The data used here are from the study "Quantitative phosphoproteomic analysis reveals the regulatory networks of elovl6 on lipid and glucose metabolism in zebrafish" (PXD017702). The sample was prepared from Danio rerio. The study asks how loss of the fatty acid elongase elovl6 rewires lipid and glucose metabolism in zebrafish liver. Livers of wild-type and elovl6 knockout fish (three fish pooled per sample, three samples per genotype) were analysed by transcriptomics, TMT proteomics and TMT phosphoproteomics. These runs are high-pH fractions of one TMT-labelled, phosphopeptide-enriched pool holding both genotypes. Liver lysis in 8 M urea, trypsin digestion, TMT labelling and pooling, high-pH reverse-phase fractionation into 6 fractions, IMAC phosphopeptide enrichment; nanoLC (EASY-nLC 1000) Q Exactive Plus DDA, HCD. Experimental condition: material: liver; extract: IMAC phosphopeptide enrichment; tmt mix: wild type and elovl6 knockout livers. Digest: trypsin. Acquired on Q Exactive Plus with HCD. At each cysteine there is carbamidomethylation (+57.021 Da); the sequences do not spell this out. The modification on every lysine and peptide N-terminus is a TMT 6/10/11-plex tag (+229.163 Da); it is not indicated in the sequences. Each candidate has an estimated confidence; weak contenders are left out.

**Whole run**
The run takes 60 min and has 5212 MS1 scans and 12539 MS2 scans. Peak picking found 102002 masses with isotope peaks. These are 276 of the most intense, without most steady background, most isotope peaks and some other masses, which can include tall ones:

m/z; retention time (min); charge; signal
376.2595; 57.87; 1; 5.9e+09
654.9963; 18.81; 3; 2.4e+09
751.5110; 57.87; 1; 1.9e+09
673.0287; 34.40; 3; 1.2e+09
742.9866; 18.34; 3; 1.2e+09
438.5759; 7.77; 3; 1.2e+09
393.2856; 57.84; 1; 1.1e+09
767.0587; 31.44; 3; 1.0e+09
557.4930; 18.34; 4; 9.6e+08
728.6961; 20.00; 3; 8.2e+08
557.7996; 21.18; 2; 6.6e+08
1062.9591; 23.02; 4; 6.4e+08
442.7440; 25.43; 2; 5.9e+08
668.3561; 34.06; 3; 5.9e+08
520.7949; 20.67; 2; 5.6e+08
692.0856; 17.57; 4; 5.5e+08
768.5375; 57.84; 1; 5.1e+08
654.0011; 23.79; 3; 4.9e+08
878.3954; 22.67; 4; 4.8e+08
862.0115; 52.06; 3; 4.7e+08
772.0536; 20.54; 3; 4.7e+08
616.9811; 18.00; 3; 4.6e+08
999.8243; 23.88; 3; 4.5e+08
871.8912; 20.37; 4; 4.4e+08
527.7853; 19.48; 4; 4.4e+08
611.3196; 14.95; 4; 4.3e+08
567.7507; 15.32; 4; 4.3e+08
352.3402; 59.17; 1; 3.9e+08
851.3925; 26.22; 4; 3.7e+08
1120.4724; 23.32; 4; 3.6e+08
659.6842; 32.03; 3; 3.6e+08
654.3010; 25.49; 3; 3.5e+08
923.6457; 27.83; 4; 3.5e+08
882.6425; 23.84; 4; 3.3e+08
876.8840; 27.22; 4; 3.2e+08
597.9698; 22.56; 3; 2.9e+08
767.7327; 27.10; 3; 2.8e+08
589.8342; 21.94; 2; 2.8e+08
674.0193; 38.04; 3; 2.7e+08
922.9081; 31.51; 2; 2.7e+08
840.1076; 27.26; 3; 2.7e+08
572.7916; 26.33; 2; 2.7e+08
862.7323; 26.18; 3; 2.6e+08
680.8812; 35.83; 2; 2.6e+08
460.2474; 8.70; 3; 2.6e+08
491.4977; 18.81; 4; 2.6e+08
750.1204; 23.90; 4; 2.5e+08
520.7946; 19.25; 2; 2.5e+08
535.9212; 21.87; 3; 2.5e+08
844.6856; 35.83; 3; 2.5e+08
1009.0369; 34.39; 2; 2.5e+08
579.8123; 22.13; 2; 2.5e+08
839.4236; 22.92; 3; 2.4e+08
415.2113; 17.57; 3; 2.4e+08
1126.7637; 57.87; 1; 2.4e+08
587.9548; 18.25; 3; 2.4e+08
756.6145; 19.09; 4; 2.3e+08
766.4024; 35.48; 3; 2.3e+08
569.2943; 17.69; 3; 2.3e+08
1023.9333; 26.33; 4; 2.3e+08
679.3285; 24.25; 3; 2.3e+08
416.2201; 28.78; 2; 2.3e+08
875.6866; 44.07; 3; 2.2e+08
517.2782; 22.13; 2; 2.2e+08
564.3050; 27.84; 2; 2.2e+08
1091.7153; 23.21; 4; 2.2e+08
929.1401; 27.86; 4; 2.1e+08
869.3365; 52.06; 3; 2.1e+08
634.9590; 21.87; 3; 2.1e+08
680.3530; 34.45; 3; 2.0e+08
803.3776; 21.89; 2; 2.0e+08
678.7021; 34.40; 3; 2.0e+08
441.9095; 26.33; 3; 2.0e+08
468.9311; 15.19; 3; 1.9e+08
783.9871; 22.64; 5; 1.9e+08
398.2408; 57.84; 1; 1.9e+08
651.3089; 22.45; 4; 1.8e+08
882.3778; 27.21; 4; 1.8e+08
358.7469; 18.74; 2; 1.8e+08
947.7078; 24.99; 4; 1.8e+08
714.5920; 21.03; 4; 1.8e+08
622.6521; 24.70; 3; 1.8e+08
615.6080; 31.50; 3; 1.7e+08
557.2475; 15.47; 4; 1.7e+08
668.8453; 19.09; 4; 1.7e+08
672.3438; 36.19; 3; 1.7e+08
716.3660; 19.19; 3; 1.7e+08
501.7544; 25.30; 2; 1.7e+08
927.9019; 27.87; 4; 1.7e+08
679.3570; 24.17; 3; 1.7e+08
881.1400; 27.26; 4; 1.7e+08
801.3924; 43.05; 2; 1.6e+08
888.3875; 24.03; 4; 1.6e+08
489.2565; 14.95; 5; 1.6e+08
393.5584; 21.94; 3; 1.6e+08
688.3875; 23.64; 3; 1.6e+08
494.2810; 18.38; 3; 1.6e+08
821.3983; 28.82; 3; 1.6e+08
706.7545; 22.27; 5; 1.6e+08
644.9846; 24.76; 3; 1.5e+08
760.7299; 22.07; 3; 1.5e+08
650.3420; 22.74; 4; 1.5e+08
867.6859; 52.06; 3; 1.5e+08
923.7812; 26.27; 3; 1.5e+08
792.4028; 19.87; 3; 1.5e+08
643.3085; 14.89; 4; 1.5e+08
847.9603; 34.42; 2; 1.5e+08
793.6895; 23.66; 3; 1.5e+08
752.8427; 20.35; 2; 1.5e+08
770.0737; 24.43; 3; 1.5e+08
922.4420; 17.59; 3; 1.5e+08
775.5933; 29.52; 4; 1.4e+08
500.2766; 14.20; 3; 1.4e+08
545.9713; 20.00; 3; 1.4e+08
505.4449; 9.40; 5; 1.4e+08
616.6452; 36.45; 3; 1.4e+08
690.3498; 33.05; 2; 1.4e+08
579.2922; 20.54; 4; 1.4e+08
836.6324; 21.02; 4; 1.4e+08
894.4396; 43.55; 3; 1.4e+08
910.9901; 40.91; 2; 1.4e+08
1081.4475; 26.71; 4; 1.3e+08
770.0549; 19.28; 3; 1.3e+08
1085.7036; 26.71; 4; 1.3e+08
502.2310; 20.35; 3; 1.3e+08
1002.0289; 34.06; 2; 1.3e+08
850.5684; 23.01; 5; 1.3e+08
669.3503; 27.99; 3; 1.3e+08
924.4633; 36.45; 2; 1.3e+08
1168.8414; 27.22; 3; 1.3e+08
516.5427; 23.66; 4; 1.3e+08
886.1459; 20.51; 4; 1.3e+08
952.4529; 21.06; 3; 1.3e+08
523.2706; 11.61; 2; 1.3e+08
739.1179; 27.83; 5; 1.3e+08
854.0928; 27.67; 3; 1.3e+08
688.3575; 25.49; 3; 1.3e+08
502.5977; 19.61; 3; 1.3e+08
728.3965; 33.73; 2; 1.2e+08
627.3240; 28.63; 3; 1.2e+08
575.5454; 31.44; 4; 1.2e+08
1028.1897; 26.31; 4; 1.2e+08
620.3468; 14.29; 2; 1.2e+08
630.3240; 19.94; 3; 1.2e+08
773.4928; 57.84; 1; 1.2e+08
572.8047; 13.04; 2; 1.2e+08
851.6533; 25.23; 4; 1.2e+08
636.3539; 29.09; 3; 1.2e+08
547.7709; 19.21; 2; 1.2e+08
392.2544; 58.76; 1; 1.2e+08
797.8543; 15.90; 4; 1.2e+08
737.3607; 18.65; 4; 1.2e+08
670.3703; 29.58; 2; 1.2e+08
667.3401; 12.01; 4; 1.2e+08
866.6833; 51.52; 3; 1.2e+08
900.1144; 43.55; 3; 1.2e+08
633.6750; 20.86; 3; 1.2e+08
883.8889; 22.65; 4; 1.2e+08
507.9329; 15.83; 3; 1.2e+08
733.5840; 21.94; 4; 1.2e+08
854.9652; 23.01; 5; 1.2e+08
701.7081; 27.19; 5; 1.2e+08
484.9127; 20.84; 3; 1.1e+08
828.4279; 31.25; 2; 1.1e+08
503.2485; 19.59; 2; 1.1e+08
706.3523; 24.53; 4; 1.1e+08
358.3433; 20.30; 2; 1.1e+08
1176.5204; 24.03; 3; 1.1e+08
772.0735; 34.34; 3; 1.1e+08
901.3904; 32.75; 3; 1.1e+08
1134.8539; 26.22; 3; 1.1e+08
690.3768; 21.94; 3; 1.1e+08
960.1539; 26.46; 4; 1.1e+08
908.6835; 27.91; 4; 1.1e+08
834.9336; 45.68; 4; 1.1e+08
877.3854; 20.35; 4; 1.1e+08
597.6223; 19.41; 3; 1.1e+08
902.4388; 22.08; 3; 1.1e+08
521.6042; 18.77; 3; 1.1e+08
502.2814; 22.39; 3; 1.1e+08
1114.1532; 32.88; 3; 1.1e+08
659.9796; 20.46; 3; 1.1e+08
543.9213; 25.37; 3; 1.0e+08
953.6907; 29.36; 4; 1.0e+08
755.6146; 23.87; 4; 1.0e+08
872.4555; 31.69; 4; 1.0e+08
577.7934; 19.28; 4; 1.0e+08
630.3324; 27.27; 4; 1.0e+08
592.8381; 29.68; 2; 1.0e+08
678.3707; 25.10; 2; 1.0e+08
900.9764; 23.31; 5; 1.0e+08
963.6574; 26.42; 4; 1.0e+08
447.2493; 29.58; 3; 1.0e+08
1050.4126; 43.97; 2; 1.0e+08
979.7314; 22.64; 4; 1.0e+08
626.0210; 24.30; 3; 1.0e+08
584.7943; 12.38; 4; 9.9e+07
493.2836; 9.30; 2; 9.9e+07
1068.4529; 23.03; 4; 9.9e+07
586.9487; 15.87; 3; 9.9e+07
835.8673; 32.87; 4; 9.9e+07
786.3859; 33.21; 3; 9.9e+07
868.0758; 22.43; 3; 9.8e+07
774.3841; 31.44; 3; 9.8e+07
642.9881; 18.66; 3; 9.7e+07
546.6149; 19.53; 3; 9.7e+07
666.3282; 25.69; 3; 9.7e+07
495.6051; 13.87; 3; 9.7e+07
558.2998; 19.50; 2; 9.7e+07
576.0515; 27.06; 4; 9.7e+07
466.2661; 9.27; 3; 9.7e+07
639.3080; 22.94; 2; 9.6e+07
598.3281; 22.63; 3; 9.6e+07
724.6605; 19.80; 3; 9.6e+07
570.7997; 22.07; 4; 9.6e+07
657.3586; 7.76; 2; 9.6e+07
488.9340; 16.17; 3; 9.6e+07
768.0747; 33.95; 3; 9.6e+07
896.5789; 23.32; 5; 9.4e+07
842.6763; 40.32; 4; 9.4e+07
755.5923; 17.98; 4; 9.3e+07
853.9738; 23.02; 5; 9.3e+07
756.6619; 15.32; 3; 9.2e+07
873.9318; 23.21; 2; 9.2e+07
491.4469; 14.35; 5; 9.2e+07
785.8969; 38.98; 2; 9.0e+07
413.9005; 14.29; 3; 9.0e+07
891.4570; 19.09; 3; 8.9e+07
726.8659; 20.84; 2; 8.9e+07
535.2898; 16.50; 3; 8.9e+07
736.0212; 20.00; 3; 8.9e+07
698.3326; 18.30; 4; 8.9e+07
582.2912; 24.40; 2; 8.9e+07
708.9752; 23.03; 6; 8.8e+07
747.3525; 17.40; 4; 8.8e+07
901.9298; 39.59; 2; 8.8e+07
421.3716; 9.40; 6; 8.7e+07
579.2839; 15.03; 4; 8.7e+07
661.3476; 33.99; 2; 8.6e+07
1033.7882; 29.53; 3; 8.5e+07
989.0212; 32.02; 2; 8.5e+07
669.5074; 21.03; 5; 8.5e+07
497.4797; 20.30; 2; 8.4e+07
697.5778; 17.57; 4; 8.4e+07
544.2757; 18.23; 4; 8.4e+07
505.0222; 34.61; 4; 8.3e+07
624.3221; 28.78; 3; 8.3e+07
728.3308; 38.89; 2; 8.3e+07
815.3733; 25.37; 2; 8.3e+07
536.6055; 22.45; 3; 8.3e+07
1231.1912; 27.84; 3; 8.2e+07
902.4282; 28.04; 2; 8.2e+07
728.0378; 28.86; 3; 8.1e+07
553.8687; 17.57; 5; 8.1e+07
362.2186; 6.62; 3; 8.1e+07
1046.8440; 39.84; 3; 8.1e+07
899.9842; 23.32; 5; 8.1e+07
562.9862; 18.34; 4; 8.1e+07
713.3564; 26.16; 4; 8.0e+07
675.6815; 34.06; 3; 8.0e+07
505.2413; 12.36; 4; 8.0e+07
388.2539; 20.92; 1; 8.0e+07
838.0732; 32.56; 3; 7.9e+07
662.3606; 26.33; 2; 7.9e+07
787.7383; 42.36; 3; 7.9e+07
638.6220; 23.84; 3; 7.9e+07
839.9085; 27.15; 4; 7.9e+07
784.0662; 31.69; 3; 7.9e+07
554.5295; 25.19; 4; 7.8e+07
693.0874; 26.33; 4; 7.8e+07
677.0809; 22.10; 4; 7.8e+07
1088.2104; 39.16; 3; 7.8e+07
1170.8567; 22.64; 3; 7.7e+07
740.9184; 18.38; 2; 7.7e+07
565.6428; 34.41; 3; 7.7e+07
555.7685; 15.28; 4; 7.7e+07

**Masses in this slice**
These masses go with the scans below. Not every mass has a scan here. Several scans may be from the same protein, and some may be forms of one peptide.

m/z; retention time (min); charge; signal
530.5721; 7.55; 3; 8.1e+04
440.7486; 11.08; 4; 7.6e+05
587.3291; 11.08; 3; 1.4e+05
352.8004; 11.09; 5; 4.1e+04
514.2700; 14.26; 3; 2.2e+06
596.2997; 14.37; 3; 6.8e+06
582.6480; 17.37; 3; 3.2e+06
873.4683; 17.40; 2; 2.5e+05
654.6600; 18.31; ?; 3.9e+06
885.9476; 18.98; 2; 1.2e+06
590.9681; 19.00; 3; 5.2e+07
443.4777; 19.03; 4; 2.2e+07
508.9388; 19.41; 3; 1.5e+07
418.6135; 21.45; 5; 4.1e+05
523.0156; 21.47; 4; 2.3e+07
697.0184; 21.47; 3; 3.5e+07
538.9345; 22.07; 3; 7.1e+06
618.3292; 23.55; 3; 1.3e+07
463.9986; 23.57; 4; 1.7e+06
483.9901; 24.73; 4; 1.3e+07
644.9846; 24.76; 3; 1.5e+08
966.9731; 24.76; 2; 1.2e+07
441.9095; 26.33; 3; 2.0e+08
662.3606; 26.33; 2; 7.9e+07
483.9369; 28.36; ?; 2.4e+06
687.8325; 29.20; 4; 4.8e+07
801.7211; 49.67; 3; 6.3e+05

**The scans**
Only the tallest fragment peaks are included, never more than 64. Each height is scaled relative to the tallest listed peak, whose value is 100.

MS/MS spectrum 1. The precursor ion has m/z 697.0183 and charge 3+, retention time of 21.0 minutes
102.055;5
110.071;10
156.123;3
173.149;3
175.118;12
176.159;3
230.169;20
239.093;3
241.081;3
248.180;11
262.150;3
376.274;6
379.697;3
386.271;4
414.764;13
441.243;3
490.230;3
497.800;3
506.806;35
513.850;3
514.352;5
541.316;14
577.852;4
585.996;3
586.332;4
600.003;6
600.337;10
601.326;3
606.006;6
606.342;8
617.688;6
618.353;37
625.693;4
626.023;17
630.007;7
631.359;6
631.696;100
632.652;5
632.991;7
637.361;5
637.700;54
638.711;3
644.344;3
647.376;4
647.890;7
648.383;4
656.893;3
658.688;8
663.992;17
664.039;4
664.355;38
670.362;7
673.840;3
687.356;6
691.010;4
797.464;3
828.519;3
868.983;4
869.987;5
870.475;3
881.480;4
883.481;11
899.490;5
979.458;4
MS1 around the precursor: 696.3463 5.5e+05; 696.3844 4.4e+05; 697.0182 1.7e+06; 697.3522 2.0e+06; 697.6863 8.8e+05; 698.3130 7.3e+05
Ion assignments: 175.12 [y1], 230.17 [whole tag], 386.27 [b1], 414.76 [y5++], 490.23 [b6-H3PO4++], 497.80 [y7-H2O++], 506.81 [y7++], 541.32 [y8-H3PO4++], 618.35 [b3-H3PO4], 664.36 [parent-H3PO4+++], 687.36 [y10++], 691.01 [parent-H2O+++], 828.52 [y5], 979.46 [b6-H3PO4]
Plausible peptides:
  RYS(ph)PPS(ph)PSPAQKR (moderate, 70%)
  RYS(ph)PPSPS(ph)PAQKR (very low, 25%)

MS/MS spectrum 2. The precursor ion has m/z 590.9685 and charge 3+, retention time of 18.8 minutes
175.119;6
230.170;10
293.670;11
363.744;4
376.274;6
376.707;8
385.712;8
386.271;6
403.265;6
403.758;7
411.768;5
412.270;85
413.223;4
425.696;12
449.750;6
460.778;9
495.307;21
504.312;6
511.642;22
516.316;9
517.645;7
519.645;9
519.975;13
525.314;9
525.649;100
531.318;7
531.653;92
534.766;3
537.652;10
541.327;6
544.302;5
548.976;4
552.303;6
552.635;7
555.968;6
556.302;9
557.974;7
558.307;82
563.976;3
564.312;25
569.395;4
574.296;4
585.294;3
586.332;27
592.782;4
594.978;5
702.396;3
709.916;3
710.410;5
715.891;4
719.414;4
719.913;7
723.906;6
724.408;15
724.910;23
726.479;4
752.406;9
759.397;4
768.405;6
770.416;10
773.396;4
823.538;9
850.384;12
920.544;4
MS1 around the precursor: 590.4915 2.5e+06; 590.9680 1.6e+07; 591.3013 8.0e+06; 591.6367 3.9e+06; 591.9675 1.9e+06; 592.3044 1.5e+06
Ion assignments: 175.12 [y1], 230.17 [whole tag], 293.67 [b3-H3PO4++], 363.74 [y4++], 386.27 [b1], 403.76 [y5-NH3++], 412.27 [y5++], 425.70 [b5-H3PO4++], 495.31 [y7-H3PO4++], 544.30 [y7++], 558.31 [parent-H3PO4+++], 585.29 [parent-NH3+++], 586.33 [b3-H3PO4], 726.48 [y4], 823.54 [y5], 850.38 [b5-H3PO4]
Plausible peptides:
  RMS(ph)PS(ph)PPPKR (very high, 99%)

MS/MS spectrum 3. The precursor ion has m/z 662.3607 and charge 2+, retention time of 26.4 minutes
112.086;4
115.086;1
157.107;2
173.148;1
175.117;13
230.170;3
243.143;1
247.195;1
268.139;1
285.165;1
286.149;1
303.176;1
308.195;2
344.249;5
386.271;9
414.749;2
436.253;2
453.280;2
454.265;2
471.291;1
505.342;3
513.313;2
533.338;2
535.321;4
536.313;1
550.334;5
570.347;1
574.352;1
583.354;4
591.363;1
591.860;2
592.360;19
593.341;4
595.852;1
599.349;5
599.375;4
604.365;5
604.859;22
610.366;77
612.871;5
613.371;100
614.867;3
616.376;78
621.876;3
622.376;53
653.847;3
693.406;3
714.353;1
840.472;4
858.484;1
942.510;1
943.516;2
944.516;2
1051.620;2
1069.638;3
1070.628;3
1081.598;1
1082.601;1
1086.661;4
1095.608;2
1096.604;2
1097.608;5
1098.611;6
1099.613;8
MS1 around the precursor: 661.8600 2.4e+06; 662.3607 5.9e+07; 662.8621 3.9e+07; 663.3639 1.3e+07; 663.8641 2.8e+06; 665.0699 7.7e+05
Ion assignments: 112.09 [imm R-NH3], 157.11 [y1-H2O], 175.12 [y1], 230.17 [whole tag], 285.17 [y2-H2O], 286.15 [y2-NH3], 303.18 [y2], 308.20 [PPI internal], 386.27 [b1], 436.25 [PPIQ internal], 505.34 [a2], 513.31 [y4], 533.34 [b2], 593.34 [y5-NH3], 610.37 [y5], 613.37 [parent-H3PO4++], 616.38 [b3-H3PO4], 653.85 [parent-NH3++], 693.41 [y6-H3PO4], 714.35 [b3], 840.47 [y7-H3PO4], 1051.62 [b7-H3PO4]
Plausible peptides:
  RFT(ph)PPIQR (very high, 99%)

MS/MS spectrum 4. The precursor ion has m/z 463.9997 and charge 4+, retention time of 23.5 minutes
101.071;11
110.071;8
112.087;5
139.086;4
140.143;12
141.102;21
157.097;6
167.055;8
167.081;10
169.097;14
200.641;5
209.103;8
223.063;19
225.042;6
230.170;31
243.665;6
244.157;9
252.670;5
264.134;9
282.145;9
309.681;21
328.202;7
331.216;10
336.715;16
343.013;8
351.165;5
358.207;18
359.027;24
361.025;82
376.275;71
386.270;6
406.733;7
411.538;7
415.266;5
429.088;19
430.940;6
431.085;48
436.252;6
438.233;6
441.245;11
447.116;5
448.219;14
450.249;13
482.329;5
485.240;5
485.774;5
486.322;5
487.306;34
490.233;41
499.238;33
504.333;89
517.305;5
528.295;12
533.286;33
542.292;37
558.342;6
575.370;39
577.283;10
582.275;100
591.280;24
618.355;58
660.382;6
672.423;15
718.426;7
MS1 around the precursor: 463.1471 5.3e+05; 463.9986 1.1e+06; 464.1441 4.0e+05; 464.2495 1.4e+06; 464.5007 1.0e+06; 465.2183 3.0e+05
Ion assignments: 101.07 [imm Q], 112.09 [imm R-NH3], 141.10 [PA-CO internal], 169.10 [PA internal], 230.17 [whole tag], 244.16 [y2-NH3++], 252.67 [y2++], 264.13 [PPS-H2O internal], 282.15 [PPS internal], 309.68 [b3-H3PO4++], 328.20 [y4-NH3++], 336.72 [y4++], 358.21 [b4-H3PO4++], 376.28 [y1], 386.27 [b1], 406.73 [b5-H3PO4++], 450.25 [b6-H3PO4++], 486.32 [y2-H2O], 487.31 [y2-NH3], 490.23 [b6-H2O++], 499.24 [b6++], 504.33 [y2], 542.29 [b8-H3PO4++], 558.34 [y3-NH3], 575.37 [y3], 582.28 [b8-H2O++], 591.28 [b8++], 618.36 [b3-H3PO4], 672.42 [y4]
Plausible peptides:
  RYS(ph)PPSPSPAQK (very high, 99%)

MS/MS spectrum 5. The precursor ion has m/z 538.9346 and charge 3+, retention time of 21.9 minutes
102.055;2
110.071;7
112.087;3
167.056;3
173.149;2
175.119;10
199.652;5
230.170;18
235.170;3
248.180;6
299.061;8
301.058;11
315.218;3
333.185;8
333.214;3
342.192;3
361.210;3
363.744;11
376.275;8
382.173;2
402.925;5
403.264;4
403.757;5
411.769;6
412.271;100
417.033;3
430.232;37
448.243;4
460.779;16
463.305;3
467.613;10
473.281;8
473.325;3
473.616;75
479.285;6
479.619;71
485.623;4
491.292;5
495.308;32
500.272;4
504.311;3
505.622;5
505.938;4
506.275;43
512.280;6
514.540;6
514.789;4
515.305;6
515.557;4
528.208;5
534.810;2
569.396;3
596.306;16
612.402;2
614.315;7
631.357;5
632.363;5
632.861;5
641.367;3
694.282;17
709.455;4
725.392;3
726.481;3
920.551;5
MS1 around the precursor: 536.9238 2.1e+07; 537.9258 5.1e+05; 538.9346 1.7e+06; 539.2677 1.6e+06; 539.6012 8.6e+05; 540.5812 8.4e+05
Relative to scan 2, the neutral mass is about 156.10 Da lighter. The peaks in common include that scan's y1, y4, y4++ and y5++.
Ion assignments: 112.09 [imm R-NH3], 175.12 [y1], 230.17 [whole tag], 315.22 [y3++], 333.21 [a1], 361.21 [b1], 363.74 [y4++], 403.76 [y5-NH3++], 412.27 [y5++], 430.23 [b2-H3PO4], 495.31 [y7-H3PO4++], 506.28 [parent-H3PO4+++], 528.21 [b2], 612.40 [y3-NH3], 694.28 [b4-H3PO4], 709.46 [y4-NH3], 726.48 [y4]
Plausible peptides:
  MS(ph)PS(ph)PPPKR (very high, 99%)

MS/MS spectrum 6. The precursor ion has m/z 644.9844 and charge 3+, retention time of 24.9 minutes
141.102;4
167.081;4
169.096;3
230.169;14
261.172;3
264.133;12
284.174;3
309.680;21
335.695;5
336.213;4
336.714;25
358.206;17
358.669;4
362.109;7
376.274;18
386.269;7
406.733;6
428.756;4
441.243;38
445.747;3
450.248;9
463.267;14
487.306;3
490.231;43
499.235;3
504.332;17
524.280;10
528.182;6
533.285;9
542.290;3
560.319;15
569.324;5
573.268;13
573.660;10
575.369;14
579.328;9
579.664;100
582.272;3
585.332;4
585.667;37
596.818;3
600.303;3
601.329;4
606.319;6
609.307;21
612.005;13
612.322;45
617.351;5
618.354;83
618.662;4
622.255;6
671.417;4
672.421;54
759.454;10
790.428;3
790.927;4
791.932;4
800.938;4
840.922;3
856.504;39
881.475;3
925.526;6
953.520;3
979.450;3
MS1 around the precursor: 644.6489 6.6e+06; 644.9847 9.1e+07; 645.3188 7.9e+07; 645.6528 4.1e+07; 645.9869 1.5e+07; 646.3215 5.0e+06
Relative to scan 4, this peptide measures about 79.96 Da heavier. Shared peaks include that scan's b1, y1, y2, y3, y4 and y4++.
Ion assignments: 141.10 [PA-CO internal], 169.10 [PA internal], 230.17 [whole tag], 309.68 [b3-H3PO4++], 336.71 [y4++], 358.21 [b4-H3PO4++], 358.67 [b3++], 362.11 [S(ph)PP internal], 376.27 [y1], 386.27 [b1], 406.73 [b5-H3PO4++], 428.76 [y6++], 463.27 [y7-H3PO4++], 487.31 [y2-NH3], 490.23 [b6-H3PO4++], 504.33 [y2], 560.32 [y9-H3PO4++], 575.37 [y3], 582.27 [b8-H3PO4++], 600.30 [y9-H2O++], 609.31 [y9++], 612.32 [parent-H3PO4+++], 618.35 [b3-H3PO4], 622.26 [b8-H2O++], 672.42 [y4], 759.45 [y5], 856.50 [y6], 925.53 [y7-H3PO4], 979.45 [b6-H3PO4]
Plausible peptides:
  RYS(ph)PPS(ph)PSPAQK (very high, 99%)

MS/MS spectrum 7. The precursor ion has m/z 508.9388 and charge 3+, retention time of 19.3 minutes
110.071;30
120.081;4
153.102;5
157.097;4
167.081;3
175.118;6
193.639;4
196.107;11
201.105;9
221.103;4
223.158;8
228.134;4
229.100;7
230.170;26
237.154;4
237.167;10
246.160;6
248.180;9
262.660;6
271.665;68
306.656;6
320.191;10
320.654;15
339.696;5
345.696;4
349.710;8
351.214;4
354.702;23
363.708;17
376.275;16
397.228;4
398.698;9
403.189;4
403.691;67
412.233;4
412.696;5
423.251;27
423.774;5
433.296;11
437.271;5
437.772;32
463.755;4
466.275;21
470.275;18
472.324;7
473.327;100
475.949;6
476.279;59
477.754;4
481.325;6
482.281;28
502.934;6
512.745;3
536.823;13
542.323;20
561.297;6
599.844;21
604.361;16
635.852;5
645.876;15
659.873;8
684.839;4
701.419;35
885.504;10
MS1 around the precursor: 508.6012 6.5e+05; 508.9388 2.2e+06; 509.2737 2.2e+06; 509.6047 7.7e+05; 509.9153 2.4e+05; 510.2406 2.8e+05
Ion assignments: 193.64 [b1++], 201.11 [PM-CO internal], 229.10 [PM internal], 230.17 [whole tag], 237.15 [b2++], 237.17 [y2++], 271.67 [b3-H3PO4++], 320.19 [b4-H3PO4++], 320.65 [b3++], 351.21 [y4++], 363.71 [b5-H3PO4++], 376.28 [y1], 403.69 [b5-H2O++], 412.23 [b6-H3PO4++], 412.70 [b5++], 473.33 [y2], 476.28 [parent-H3PO4+++], 477.75 [b7-H3PO4++], 502.93 [parent-H2O+++], 542.32 [b3-H3PO4], 701.42 [y4], 885.50 [y6]
Plausible peptides:
  RSS(ph)PSPMPK (high, 95%)

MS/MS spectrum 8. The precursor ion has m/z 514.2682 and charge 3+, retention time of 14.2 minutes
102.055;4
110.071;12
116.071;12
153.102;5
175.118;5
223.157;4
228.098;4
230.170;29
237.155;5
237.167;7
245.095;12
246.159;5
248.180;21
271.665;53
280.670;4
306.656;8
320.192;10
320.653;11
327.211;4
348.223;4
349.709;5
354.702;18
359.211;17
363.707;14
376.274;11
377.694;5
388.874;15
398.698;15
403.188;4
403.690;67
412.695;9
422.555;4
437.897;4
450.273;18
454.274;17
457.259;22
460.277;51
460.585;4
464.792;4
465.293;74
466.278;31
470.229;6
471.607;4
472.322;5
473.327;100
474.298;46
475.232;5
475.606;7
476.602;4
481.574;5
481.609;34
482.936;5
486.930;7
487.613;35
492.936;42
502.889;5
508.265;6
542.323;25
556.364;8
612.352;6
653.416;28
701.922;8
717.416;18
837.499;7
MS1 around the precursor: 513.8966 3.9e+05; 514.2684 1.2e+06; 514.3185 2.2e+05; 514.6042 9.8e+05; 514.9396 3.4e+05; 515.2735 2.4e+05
Relative to scan 7, the neutral mass is about 15.99 Da heavier. Shared peaks include scan 7's b2++, b3++, b5++, y1, y2 and y2++. Shifted by that mass, divided by the ion's charge: that scan's y4 to 717.42, y4++ to 359.21.
Ion assignments: 230.17 [whole tag], 237.16 [b2++], 237.17 [y2++], 271.67 [b3-H3PO4++], 320.19 [b4-H3PO4++], 320.65 [b3++], 327.21 [y4-CH4SO++], 359.21 [y4++], 363.71 [b5-H3PO4++], 376.27 [y1], 403.69 [b5-H2O++], 412.70 [b5++], 473.33 [y2], 481.61 [parent-H3PO4+++], 492.94 [parent-CH4SO+++], 508.27 [parent-H2O+++], 542.32 [b3-H3PO4], 556.36 [y3-CH4SO], 653.42 [y4-CH4SO], 717.42 [y4], 837.50 [y6-CH4SO]
Plausible peptides:
  RSS(ph)PSPM(ox)PK (high, 95%)
  RS(ph)SPSPM(ox)PK (very low, 5%)

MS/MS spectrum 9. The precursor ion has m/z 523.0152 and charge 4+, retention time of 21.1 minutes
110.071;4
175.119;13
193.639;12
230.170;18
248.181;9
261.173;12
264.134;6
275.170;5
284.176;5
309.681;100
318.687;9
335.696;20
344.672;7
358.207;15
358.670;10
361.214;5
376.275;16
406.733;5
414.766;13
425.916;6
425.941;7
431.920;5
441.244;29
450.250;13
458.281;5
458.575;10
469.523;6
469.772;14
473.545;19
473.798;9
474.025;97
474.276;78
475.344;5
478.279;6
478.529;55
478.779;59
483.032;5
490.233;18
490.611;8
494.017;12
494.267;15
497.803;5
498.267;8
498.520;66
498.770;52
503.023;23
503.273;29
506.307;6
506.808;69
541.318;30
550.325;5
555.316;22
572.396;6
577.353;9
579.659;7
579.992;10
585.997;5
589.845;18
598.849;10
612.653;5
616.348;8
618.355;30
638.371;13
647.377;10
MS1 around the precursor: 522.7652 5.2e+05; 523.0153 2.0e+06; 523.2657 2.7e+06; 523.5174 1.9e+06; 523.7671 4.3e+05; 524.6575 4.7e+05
Compared with scan 6, this peptide measures about 156.10 Da heavier. Shared peaks include that scan's b3++. Shifted by that mass, divided by the ion's charge: scan 6's y4++ to 414.77 (y5++ here), y6++ to 506.81 (y7++ here).
Ion assignments: 175.12 [y1], 193.64 [b1++], 230.17 [whole tag], 275.17 [b2++], 309.68 [b3-H3PO4++], 358.21 [b4-H3PO4++], 358.67 [b3++], 406.73 [b5-H3PO4++], 414.77 [y5++], 458.28 [y6++], 458.58 [y10+++], 490.23 [b6-H3PO4++], 497.80 [y7-H2O++], 498.52 [parent-H3PO4++++], 498.77 [parent-H3PO4++++ 13C], 506.81 [y7++], 541.32 [y8-H3PO4++], 589.85 [y9-H3PO4++], 618.36 [b3-H3PO4], 638.37 [y10-H3PO4++]
Plausible peptides:
  RYS(ph)PPS(ph)PSPAQKR (moderate, 75%)
  RYS(ph)PPSPS(ph)PAQKR (very low, 25%)

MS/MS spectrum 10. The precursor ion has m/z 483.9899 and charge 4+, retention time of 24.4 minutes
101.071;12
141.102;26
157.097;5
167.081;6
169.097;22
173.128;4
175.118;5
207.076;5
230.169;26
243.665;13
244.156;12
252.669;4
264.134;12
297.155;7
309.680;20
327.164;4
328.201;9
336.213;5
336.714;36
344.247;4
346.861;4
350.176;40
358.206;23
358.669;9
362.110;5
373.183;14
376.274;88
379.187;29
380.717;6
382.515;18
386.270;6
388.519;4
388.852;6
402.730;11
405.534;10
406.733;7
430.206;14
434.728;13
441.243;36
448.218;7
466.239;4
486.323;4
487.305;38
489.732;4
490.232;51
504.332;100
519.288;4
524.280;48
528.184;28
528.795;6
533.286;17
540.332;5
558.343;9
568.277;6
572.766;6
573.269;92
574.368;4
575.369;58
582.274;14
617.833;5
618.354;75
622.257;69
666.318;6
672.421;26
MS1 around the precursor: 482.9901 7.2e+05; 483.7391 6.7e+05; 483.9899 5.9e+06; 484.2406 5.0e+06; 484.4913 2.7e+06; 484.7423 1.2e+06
The same neutral mass as scan 6, in a different charge state and at about the same time. Shared peaks include scan 6's b1, b3++, y1, y2, y3, y4 and y4++.
Ion assignments: 101.07 [imm Q], 141.10 [PA-CO internal], 169.10 [PA internal], 230.17 [whole tag], 244.16 [y2-NH3++], 252.67 [y2++], 297.16 [PAQ internal], 309.68 [b3-H3PO4++], 328.20 [y4-NH3++], 336.71 [y4++], 358.21 [b4-H3PO4++], 358.67 [b3++], 362.11 [S(ph)PP internal], 376.27 [y1], 386.27 [b1], 406.73 [b5-H3PO4++], 486.32 [y2-H2O], 487.31 [y2-NH3], 490.23 [b6-H3PO4++], 504.33 [y2], 558.34 [y3-NH3], 575.37 [y3], 582.27 [b8-H3PO4++], 618.35 [b3-H3PO4], 622.26 [b8-H2O++], 666.32 [b10-H3PO4++], 672.42 [y4]
Plausible peptides:
  RYS(ph)PPS(ph)PSPAQK (very high, 98%)

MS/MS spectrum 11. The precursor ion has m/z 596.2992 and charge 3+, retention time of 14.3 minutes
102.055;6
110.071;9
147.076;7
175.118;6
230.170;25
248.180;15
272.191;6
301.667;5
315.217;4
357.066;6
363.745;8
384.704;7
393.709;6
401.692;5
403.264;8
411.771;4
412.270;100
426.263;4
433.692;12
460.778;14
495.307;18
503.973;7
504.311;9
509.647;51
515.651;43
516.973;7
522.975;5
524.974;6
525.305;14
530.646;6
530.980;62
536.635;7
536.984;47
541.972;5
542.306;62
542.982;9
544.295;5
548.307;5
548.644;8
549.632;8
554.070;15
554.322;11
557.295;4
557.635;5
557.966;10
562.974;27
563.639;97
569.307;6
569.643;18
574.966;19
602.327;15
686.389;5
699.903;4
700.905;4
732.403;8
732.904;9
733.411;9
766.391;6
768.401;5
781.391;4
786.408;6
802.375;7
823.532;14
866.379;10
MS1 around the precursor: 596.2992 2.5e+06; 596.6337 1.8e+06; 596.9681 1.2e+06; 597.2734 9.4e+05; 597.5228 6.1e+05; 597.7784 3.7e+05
Against scan 2, the neutral mass is about 15.99 Da heavier. The peaks in common include that scan's y1, y4++, y5, y5++ and y7++.
Ion assignments: 175.12 [y1], 230.17 [whole tag], 301.67 [b3-H3PO4++], 315.22 [y3++], 363.75 [y4++], 412.27 [y5++], 433.69 [b5-H3PO4++], 495.31 [y7-H3PO4++], 544.30 [y7++], 563.64 [parent-H3PO4+++], 574.97 [parent-CH4SO+++], 602.33 [b3-H3PO4], 823.53 [y5], 866.38 [b5-H3PO4]
Plausible peptides:
  RM(ox)S(ph)PS(ph)PPPKR (very high, 99%)

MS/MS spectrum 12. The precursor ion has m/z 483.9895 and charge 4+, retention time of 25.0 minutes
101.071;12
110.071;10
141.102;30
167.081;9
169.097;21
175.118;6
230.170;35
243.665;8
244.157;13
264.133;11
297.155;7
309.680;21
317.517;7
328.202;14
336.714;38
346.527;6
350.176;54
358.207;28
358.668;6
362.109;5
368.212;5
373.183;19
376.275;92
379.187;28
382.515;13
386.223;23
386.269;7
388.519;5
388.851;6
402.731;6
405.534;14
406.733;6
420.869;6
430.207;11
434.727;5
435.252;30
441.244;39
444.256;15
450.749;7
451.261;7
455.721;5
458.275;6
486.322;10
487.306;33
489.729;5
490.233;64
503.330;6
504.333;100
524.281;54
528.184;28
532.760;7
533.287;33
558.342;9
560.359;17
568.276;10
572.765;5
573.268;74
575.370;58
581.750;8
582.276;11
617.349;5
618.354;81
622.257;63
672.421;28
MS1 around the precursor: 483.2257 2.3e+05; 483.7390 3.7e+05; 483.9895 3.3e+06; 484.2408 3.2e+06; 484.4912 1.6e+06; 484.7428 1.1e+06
Same precursor as scan 10. The peaks in common include that scan's b1, b3++, y1, y2, y3, y4 and y4++.
Ion assignments: 101.07 [imm Q], 141.10 [PA-CO internal], 169.10 [PA internal], 230.17 [whole tag], 244.16 [y2-NH3++], 297.16 [PAQ internal], 309.68 [b3-H3PO4++], 328.20 [y4-NH3++], 336.71 [y4++], 358.21 [b4-H3PO4++], 358.67 [b3++], 362.11 [S(ph)PP internal], 376.28 [y1], 386.27 [b1], 406.73 [b5-H3PO4++], 455.72 [b5++], 486.32 [y2-H2O], 487.31 [y2-NH3], 490.23 [b6-H3PO4++], 504.33 [y2], 558.34 [y3-NH3], 575.37 [y3], 582.28 [b8-H3PO4++], 618.35 [b3-H3PO4], 622.26 [b8-H2O++], 672.42 [y4]
Plausible peptides:
  RYS(ph)PPS(ph)PSPAQK (very high, 98%)

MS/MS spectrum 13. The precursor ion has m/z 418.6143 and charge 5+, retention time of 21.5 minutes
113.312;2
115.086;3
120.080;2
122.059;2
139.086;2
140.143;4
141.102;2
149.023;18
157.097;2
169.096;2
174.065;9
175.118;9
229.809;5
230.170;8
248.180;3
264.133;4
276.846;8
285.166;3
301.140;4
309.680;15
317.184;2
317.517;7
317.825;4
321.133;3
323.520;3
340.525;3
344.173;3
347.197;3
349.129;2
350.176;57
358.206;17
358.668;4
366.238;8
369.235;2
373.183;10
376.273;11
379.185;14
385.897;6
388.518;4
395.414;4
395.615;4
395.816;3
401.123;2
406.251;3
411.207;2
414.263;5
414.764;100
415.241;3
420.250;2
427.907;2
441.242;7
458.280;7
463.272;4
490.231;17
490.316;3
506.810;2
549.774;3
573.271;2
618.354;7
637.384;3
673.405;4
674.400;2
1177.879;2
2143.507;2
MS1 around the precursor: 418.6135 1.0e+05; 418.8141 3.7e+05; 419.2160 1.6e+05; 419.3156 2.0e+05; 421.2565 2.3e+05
Relative to scan 6, the neutral mass is about 156.10 Da heavier. The peaks in common include scan 6's b3++. Moved by the same mass, divided by the ion's charge: scan 6's y4++ to 414.76 (y5++ here), y6++ to 506.81 (y7++ here).
Ion assignments: 141.10 [PA-CO internal], 169.10 [PA internal], 175.12 [y1], 230.17 [whole tag], 276.85 [y5+++], 309.68 [b3-H3PO4++], 358.21 [b4-H3PO4++], 358.67 [b3++], 366.24 [y4++], 406.25 [y5-NH3++], 414.76 [y5++], 458.28 [y6++], 490.23 [b6-H3PO4++], 506.81 [y7++], 618.35 [b3-H3PO4]
Plausible peptides:
  RYS(ph)PPS(ph)PSPAQKR (very high, 99%)

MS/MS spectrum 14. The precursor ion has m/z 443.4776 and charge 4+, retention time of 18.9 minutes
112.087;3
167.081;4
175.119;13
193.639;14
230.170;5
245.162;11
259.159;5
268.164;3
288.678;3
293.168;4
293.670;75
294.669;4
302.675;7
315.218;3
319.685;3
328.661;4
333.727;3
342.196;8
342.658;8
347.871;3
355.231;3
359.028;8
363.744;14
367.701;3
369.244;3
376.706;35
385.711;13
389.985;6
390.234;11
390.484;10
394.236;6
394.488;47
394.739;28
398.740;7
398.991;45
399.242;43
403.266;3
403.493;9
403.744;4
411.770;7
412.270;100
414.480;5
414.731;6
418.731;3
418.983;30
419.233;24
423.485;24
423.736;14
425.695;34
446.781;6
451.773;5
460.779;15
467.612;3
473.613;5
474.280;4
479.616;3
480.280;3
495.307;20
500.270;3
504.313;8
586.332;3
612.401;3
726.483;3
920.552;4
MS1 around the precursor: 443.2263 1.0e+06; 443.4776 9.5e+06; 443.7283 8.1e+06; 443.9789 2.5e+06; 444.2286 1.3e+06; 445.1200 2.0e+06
Same neutral mass as scan 2, at another charge and at about the same time. Shared peaks include that scan's y1, y4, y4++ and y5++.
Ion assignments: 112.09 [imm R-NH3], 175.12 [y1], 193.64 [b1++], 230.17 [whole tag], 259.16 [b2++], 293.67 [b3-H3PO4++], 315.22 [y3++], 342.20 [b4-H3PO4++], 342.66 [b3++], 355.23 [y4-NH3++], 363.74 [y4++], 412.27 [y5++], 418.98 [parent-H3PO4++++], 419.23 [parent-H3PO4++++ 13C], 425.70 [b5-H3PO4++], 446.78 [y6-H3PO4++], 495.31 [y7-H3PO4++], 586.33 [b3-H3PO4], 612.40 [y3-NH3], 726.48 [y4]
Plausible peptides:
  RMS(ph)PS(ph)PPPKR (very high, 99%)

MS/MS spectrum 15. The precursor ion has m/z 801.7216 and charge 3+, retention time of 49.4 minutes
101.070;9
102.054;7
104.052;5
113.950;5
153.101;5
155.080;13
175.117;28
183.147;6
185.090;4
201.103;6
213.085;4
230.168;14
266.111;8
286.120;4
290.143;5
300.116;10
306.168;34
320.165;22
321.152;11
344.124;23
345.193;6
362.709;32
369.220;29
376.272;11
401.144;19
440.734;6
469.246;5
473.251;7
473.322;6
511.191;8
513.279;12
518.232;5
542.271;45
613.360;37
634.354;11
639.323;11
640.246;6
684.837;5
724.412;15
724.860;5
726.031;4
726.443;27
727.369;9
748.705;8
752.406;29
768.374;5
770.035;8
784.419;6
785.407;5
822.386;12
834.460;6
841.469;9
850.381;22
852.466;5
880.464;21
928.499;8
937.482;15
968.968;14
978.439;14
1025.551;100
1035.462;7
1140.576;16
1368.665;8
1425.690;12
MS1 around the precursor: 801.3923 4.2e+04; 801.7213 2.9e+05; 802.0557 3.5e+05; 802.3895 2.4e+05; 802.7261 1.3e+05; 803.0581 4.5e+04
Ion assignments: 101.07 [imm Q], 104.05 [imm M], 155.08 [GP internal], 175.12 [y1], 185.09 [PS internal], 213.09 [DP internal], 230.17 [whole tag], 286.12 [GPM internal], 290.14 [y2], 300.12 [DPS internal], 344.12 [PMD internal], 345.19 [b1], 401.14 [GPMD internal], 473.25 [b3], 513.28 [y9++], 542.27 [b4-H3PO4], 613.36 [y5], 639.32 [b5-H3PO4], 640.25 [b4], 684.84 [y12++], 726.44 [y6], 752.41 [b6-H3PO4], 768.37 [y14-H2O++], 822.39 [a6], 841.47 [y7], 850.38 [b6], 880.46 [b7-H3PO4], 928.50 [y8], 937.48 [b8-H3PO4], 978.44 [b7], 1025.55 [y9], 1035.46 [b8], 1140.58 [y10], 1368.67 [y12], 1425.69 [y13]
Plausible peptides:
  DGAS(ph)PIQGPMDPSDLPLLDR (very high, 99%)

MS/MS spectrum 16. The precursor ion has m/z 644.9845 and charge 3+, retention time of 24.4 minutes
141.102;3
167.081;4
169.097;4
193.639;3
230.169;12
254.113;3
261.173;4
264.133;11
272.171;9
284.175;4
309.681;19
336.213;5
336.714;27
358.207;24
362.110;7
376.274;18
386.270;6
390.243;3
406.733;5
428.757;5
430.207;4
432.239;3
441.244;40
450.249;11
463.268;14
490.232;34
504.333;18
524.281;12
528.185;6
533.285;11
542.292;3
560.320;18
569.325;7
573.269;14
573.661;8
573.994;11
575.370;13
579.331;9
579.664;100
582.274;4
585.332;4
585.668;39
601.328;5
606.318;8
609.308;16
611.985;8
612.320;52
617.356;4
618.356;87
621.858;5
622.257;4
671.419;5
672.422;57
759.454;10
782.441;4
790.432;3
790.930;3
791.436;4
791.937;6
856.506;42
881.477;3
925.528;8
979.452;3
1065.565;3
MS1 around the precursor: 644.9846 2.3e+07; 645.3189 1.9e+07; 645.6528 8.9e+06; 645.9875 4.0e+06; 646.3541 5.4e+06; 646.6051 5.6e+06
The same precursor as scan 6. Recurring here: that scan's y2, y3, y4, y4++, y5, y6, y6++ and y9++.
Ion assignments: 141.10 [PA-CO internal], 169.10 [PA internal], 193.64 [b1++], 230.17 [whole tag], 309.68 [b3-H3PO4++], 336.71 [y4++], 358.21 [b4-H3PO4++], 362.11 [S(ph)PP internal], 376.27 [y1], 386.27 [b1], 406.73 [b5-H3PO4++], 428.76 [y6++], 463.27 [y7-H3PO4++], 490.23 [b6-H3PO4++], 504.33 [y2], 560.32 [y9-H3PO4++], 575.37 [y3], 582.27 [b8-H3PO4++], 609.31 [y9++], 612.32 [parent-H3PO4+++], 618.36 [b3-H3PO4], 622.26 [b8-H2O++], 672.42 [y4], 759.45 [y5], 856.51 [y6], 925.53 [y7-H3PO4], 979.45 [b6-H3PO4]
Plausible peptides:
  RYS(ph)PPS(ph)PSPAQK (very high, 99%)

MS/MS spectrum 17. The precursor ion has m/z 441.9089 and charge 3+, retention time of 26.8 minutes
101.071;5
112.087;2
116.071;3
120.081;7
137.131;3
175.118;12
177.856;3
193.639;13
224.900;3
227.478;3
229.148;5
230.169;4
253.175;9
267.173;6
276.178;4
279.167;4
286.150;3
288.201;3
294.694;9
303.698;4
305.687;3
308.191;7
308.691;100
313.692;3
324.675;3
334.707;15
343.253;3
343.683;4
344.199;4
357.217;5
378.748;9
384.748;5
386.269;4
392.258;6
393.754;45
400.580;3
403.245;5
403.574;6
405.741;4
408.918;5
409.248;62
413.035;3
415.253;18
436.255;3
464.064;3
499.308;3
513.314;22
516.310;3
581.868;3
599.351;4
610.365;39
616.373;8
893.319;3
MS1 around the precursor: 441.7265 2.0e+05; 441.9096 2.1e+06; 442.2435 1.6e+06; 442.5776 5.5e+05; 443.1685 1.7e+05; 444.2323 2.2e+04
Same neutral mass as scan 3, in a different charge state and at about the same time. Shared peaks include scan 3's b1, y1, y4 and y5.
Ion assignments: 101.07 [imm Q], 112.09 [imm R-NH3], 120.08 [imm F], 175.12 [y1], 193.64 [b1++], 230.17 [whole tag], 267.17 [b2++], 286.15 [y2-NH3], 305.69 [y5++], 308.69 [b3-H3PO4++], 357.22 [b4-H3PO4++], 386.27 [b1], 405.74 [b5-H3PO4++], 409.25 [parent-H3PO4+++], 436.26 [PPIQ internal], 513.31 [y4], 516.31 [b2-NH3], 610.37 [y5], 616.37 [b3-H3PO4]
Plausible peptides:
  RFT(ph)PPIQR (very high, 99%)

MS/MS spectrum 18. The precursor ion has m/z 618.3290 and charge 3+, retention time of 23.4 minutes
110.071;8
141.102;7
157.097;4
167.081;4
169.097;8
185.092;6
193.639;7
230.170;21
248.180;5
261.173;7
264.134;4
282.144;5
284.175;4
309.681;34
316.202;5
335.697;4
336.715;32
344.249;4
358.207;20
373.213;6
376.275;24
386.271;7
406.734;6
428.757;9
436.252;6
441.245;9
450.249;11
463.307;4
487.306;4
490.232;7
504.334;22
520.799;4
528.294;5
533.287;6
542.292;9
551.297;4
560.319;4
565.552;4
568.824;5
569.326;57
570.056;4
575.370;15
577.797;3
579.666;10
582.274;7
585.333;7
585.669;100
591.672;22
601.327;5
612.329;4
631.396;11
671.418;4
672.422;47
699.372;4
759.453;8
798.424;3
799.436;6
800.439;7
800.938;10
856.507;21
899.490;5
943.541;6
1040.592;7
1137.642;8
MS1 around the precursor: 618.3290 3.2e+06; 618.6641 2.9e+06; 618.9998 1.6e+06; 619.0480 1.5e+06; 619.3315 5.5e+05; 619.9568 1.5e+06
The same neutral mass as scan 4, at another charge and at about the same time. Recurring here: that scan's b1, y1, y2, y3, y4 and y4++.
Ion assignments: 141.10 [PA-CO internal], 157.10 [PS-CO internal], 167.08 [PS-H2O internal], 169.10 [PA internal], 185.09 [PS internal], 193.64 [b1++], 230.17 [whole tag], 264.13 [PPS-H2O internal], 282.14 [PPS internal], 309.68 [b3-H3PO4++], 336.72 [y4++], 358.21 [b4-H3PO4++], 376.28 [y1], 386.27 [b1], 406.73 [b5-H3PO4++], 428.76 [y6++], 450.25 [b6-H3PO4++], 487.31 [y2-NH3], 490.23 [b6-H2O++], 504.33 [y2], 520.80 [y8++], 542.29 [b8-H3PO4++], 560.32 [y9-H2O++], 569.33 [y9++], 575.37 [y3], 582.27 [b8-H2O++], 585.67 [parent-H3PO4+++], 612.33 [parent-H2O+++], 672.42 [y4], 759.45 [y5], 856.51 [y6], 899.49 [b6-H3PO4], 943.54 [y7], 1040.59 [y8], 1137.64 [y9]
Plausible peptides:
  RYS(ph)PPSPSPAQK (very high, 99%)

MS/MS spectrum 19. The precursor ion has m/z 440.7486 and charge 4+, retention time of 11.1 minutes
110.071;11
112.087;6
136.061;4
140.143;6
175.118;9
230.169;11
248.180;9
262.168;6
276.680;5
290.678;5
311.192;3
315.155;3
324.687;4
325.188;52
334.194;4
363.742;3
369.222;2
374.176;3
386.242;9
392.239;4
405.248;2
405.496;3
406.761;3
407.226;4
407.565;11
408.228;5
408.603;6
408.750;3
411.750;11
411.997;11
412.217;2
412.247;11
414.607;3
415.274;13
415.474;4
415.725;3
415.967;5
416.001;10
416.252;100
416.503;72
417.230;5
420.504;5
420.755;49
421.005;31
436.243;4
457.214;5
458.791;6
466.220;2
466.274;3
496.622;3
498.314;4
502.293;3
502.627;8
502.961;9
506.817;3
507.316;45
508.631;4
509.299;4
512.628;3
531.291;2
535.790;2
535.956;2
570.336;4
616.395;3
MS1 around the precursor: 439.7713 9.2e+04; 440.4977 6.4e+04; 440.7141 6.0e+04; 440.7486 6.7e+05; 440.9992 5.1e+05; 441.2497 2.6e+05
Ion assignments: 110.07 [imm H], 112.09 [imm R-NH3], 175.12 [y1], 230.17 [whole tag], 262.17 [b2++], 290.68 [b3++], 325.19 [b4-H3PO4++], 374.18 [b4++], 406.76 [y5-NH3++], 415.27 [y5++], 416.25 [parent-H3PO4++++], 416.50 [parent-H3PO4++++ 13C], 417.23 [b6-H3PO4++], 436.24 [parent-H2O++++], 457.21 [b6-H2O++], 458.79 [y6++], 466.22 [b6++], 498.31 [y7-H2O++], 507.32 [y7++], 570.34 [y9-H3PO4++], 616.40 [y3-NH3]
Plausible peptides:
  HRGS(ph)PSPVTKR (very high, 98%)

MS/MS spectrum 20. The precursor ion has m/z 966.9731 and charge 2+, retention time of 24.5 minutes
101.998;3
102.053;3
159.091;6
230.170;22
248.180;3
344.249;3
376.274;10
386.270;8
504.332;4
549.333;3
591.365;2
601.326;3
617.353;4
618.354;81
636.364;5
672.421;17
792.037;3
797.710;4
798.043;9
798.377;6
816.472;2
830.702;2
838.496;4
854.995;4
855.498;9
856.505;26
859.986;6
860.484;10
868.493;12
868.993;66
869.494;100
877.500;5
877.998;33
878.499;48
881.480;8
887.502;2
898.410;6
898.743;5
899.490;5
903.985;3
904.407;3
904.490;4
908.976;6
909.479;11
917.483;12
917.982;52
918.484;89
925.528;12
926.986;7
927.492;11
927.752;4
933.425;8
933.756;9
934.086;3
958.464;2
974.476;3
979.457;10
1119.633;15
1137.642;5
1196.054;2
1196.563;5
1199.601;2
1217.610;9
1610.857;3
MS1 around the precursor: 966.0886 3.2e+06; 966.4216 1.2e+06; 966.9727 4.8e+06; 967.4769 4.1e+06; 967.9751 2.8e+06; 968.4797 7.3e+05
The same neutral mass as scan 16, at another charge and at about the same time. Shared peaks include scan 16's b1, y1, y2, y4 and y6.
Ion assignments: 230.17 [whole tag], 376.27 [y1], 386.27 [b1], 504.33 [y2], 549.33 [b2], 618.35 [b3-H3PO4], 672.42 [y4], 838.50 [y6-H2O], 856.51 [y6], 917.98 [parent-H3PO4++], 918.48 [parent-H3PO4++ 13C], 925.53 [y7-H3PO4], 958.46 [parent-NH3++], 979.46 [b6-H3PO4], 1119.63 [y9-H3PO4], 1199.60 [y9-H2O], 1217.61 [y9]
Plausible peptides:
  RYS(ph)PPS(ph)PSPAQK (moderate, 80%)
  RYS(ph)PPSPS(ph)PAQK (very low, 20%)

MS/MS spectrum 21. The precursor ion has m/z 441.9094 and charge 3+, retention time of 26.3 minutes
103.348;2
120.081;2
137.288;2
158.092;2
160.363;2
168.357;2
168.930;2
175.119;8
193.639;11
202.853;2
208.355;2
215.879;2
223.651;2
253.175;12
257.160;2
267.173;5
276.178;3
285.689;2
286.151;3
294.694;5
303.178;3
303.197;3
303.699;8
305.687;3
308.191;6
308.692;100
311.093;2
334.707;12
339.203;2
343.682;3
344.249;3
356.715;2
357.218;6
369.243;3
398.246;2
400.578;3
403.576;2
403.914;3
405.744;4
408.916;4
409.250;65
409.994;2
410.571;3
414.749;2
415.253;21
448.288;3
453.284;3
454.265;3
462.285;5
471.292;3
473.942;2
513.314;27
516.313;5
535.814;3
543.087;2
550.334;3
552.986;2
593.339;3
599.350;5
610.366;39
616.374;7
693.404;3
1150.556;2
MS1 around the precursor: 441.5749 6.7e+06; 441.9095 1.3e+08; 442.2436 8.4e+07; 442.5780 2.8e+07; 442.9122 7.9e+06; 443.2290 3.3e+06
The same neutral mass as scan 3, at another charge and at about the same time. Recurring here: that scan's y1, y2, y4 and y5.
Ion assignments: 120.08 [imm F], 158.09 [y1-NH3], 175.12 [y1], 193.64 [b1++], 257.16 [y4++], 267.17 [b2++], 286.15 [y2-NH3], 303.18 [y2], 305.69 [y5++], 308.69 [b3-H3PO4++], 339.20 [PIQ internal], 357.22 [b4-H3PO4++], 405.74 [b5-H3PO4++], 409.25 [parent-H3PO4+++], 462.29 [b6-H3PO4++], 513.31 [y4], 516.31 [b2-NH3], 593.34 [y5-NH3], 610.37 [y5], 616.37 [b3-H3PO4], 693.40 [y6-H3PO4]
Plausible peptides:
  RFT(ph)PPIQR (very high, 99%)

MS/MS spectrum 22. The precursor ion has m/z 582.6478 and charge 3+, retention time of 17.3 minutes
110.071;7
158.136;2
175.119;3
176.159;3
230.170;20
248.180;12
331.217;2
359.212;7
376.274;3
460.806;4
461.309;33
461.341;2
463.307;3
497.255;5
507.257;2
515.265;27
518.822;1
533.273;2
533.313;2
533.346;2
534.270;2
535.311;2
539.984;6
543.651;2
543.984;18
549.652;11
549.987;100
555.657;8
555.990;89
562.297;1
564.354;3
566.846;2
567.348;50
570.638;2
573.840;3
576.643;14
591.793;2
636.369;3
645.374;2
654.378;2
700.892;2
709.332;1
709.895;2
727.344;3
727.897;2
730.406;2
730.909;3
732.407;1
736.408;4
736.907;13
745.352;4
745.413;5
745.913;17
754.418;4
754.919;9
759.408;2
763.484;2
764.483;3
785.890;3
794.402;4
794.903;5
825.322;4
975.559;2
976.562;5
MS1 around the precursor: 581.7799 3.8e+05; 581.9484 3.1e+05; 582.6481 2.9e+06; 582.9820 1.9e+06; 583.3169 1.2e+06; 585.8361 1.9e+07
Ion assignments: 230.17 [whole tag], 331.22 [a1], 359.21 [b1], 376.27 [y1], 461.31 [y4++], 463.31 [y2], 515.27 [b3-H3PO4], 518.82 [y5++], 549.99 [parent-H3PO4+++], 564.35 [y3], 567.35 [y6++], 576.64 [parent-H2O+++], 591.79 [b6++], 645.37 [y8-H3PO4++], 727.34 [b5-H3PO4], 825.32 [b5]
Plausible peptides:
  ESS(ph)PDKTSK (high, 90%)
  ES(ph)SPDKTSK (very low, 10%)

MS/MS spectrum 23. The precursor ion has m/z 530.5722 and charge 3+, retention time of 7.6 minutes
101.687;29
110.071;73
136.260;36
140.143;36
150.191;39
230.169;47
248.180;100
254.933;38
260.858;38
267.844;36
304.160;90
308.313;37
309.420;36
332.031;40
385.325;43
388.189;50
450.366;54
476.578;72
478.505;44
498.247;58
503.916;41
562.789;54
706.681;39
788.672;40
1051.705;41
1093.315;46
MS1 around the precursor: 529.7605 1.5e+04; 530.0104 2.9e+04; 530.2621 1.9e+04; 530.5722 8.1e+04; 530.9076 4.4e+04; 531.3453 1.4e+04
Ion assignments: no assignments
Plausible peptides: no confident match

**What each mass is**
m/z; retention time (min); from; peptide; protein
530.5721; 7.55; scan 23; unknown; -
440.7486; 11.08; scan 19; HRGS(ph)PSPVTKR; srrm1
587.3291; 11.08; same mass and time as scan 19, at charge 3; HRGS(ph)PSPVTKR; srrm1
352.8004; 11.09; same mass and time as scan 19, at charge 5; HRGS(ph)PSPVTKR; srrm1
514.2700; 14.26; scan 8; RSS(ph)PSPM(ox)PK (site uncertain); srrm1
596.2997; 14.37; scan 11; RM(ox)S(ph)PS(ph)PPPKR; srrm1
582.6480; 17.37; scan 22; ESS(ph)PDKTSK (site uncertain); srrm1
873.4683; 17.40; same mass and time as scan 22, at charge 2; ESS(ph)PDKTSK (site uncertain); srrm1
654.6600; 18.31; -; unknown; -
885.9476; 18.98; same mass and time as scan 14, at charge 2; RMS(ph)PS(ph)PPPKR; srrm1
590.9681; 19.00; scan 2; RMS(ph)PS(ph)PPPKR; srrm1
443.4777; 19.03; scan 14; RMS(ph)PS(ph)PPPKR; srrm1
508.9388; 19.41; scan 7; RSS(ph)PSPMPK; srrm1
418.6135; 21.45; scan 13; RYS(ph)PPS(ph)PSPAQKR; srrm1
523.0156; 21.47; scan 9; RYS(ph)PPS(ph)PSPAQKR (site uncertain); srrm1
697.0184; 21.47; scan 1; RYS(ph)PPS(ph)PSPAQKR (site uncertain); srrm1
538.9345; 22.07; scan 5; MS(ph)PS(ph)PPPKR; srrm1
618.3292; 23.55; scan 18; RYS(ph)PPSPSPAQK; srrm1
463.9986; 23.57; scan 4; RYS(ph)PPSPSPAQK; srrm1
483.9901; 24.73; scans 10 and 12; RYS(ph)PPS(ph)PSPAQK; srrm1
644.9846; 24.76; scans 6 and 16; RYS(ph)PPS(ph)PSPAQK; srrm1
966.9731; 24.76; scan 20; RYS(ph)PPS(ph)PSPAQK (site uncertain); srrm1
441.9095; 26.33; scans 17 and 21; RFT(ph)PPIQR; srrm1
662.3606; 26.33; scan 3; RFT(ph)PPIQR; srrm1
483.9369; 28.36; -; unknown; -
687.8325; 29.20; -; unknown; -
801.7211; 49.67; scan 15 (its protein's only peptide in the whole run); DGAS(ph)PIQGPMDPSDLPLLDR; tacc2 (rests on one peptide)

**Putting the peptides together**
- Scans 1, 2, 3, 4, 5, 6, 7, 8, 9, 10, 11, 12, 13, 14, 16, 17, 18, 19, 20, 21 and 22: 8 peptides of Serine/arginine repetitive matrix protein 1 (srrm1, E7F1X7). These scans cover residues 249-257, 536-556, 586-595 and 655-674 of its 929 residues.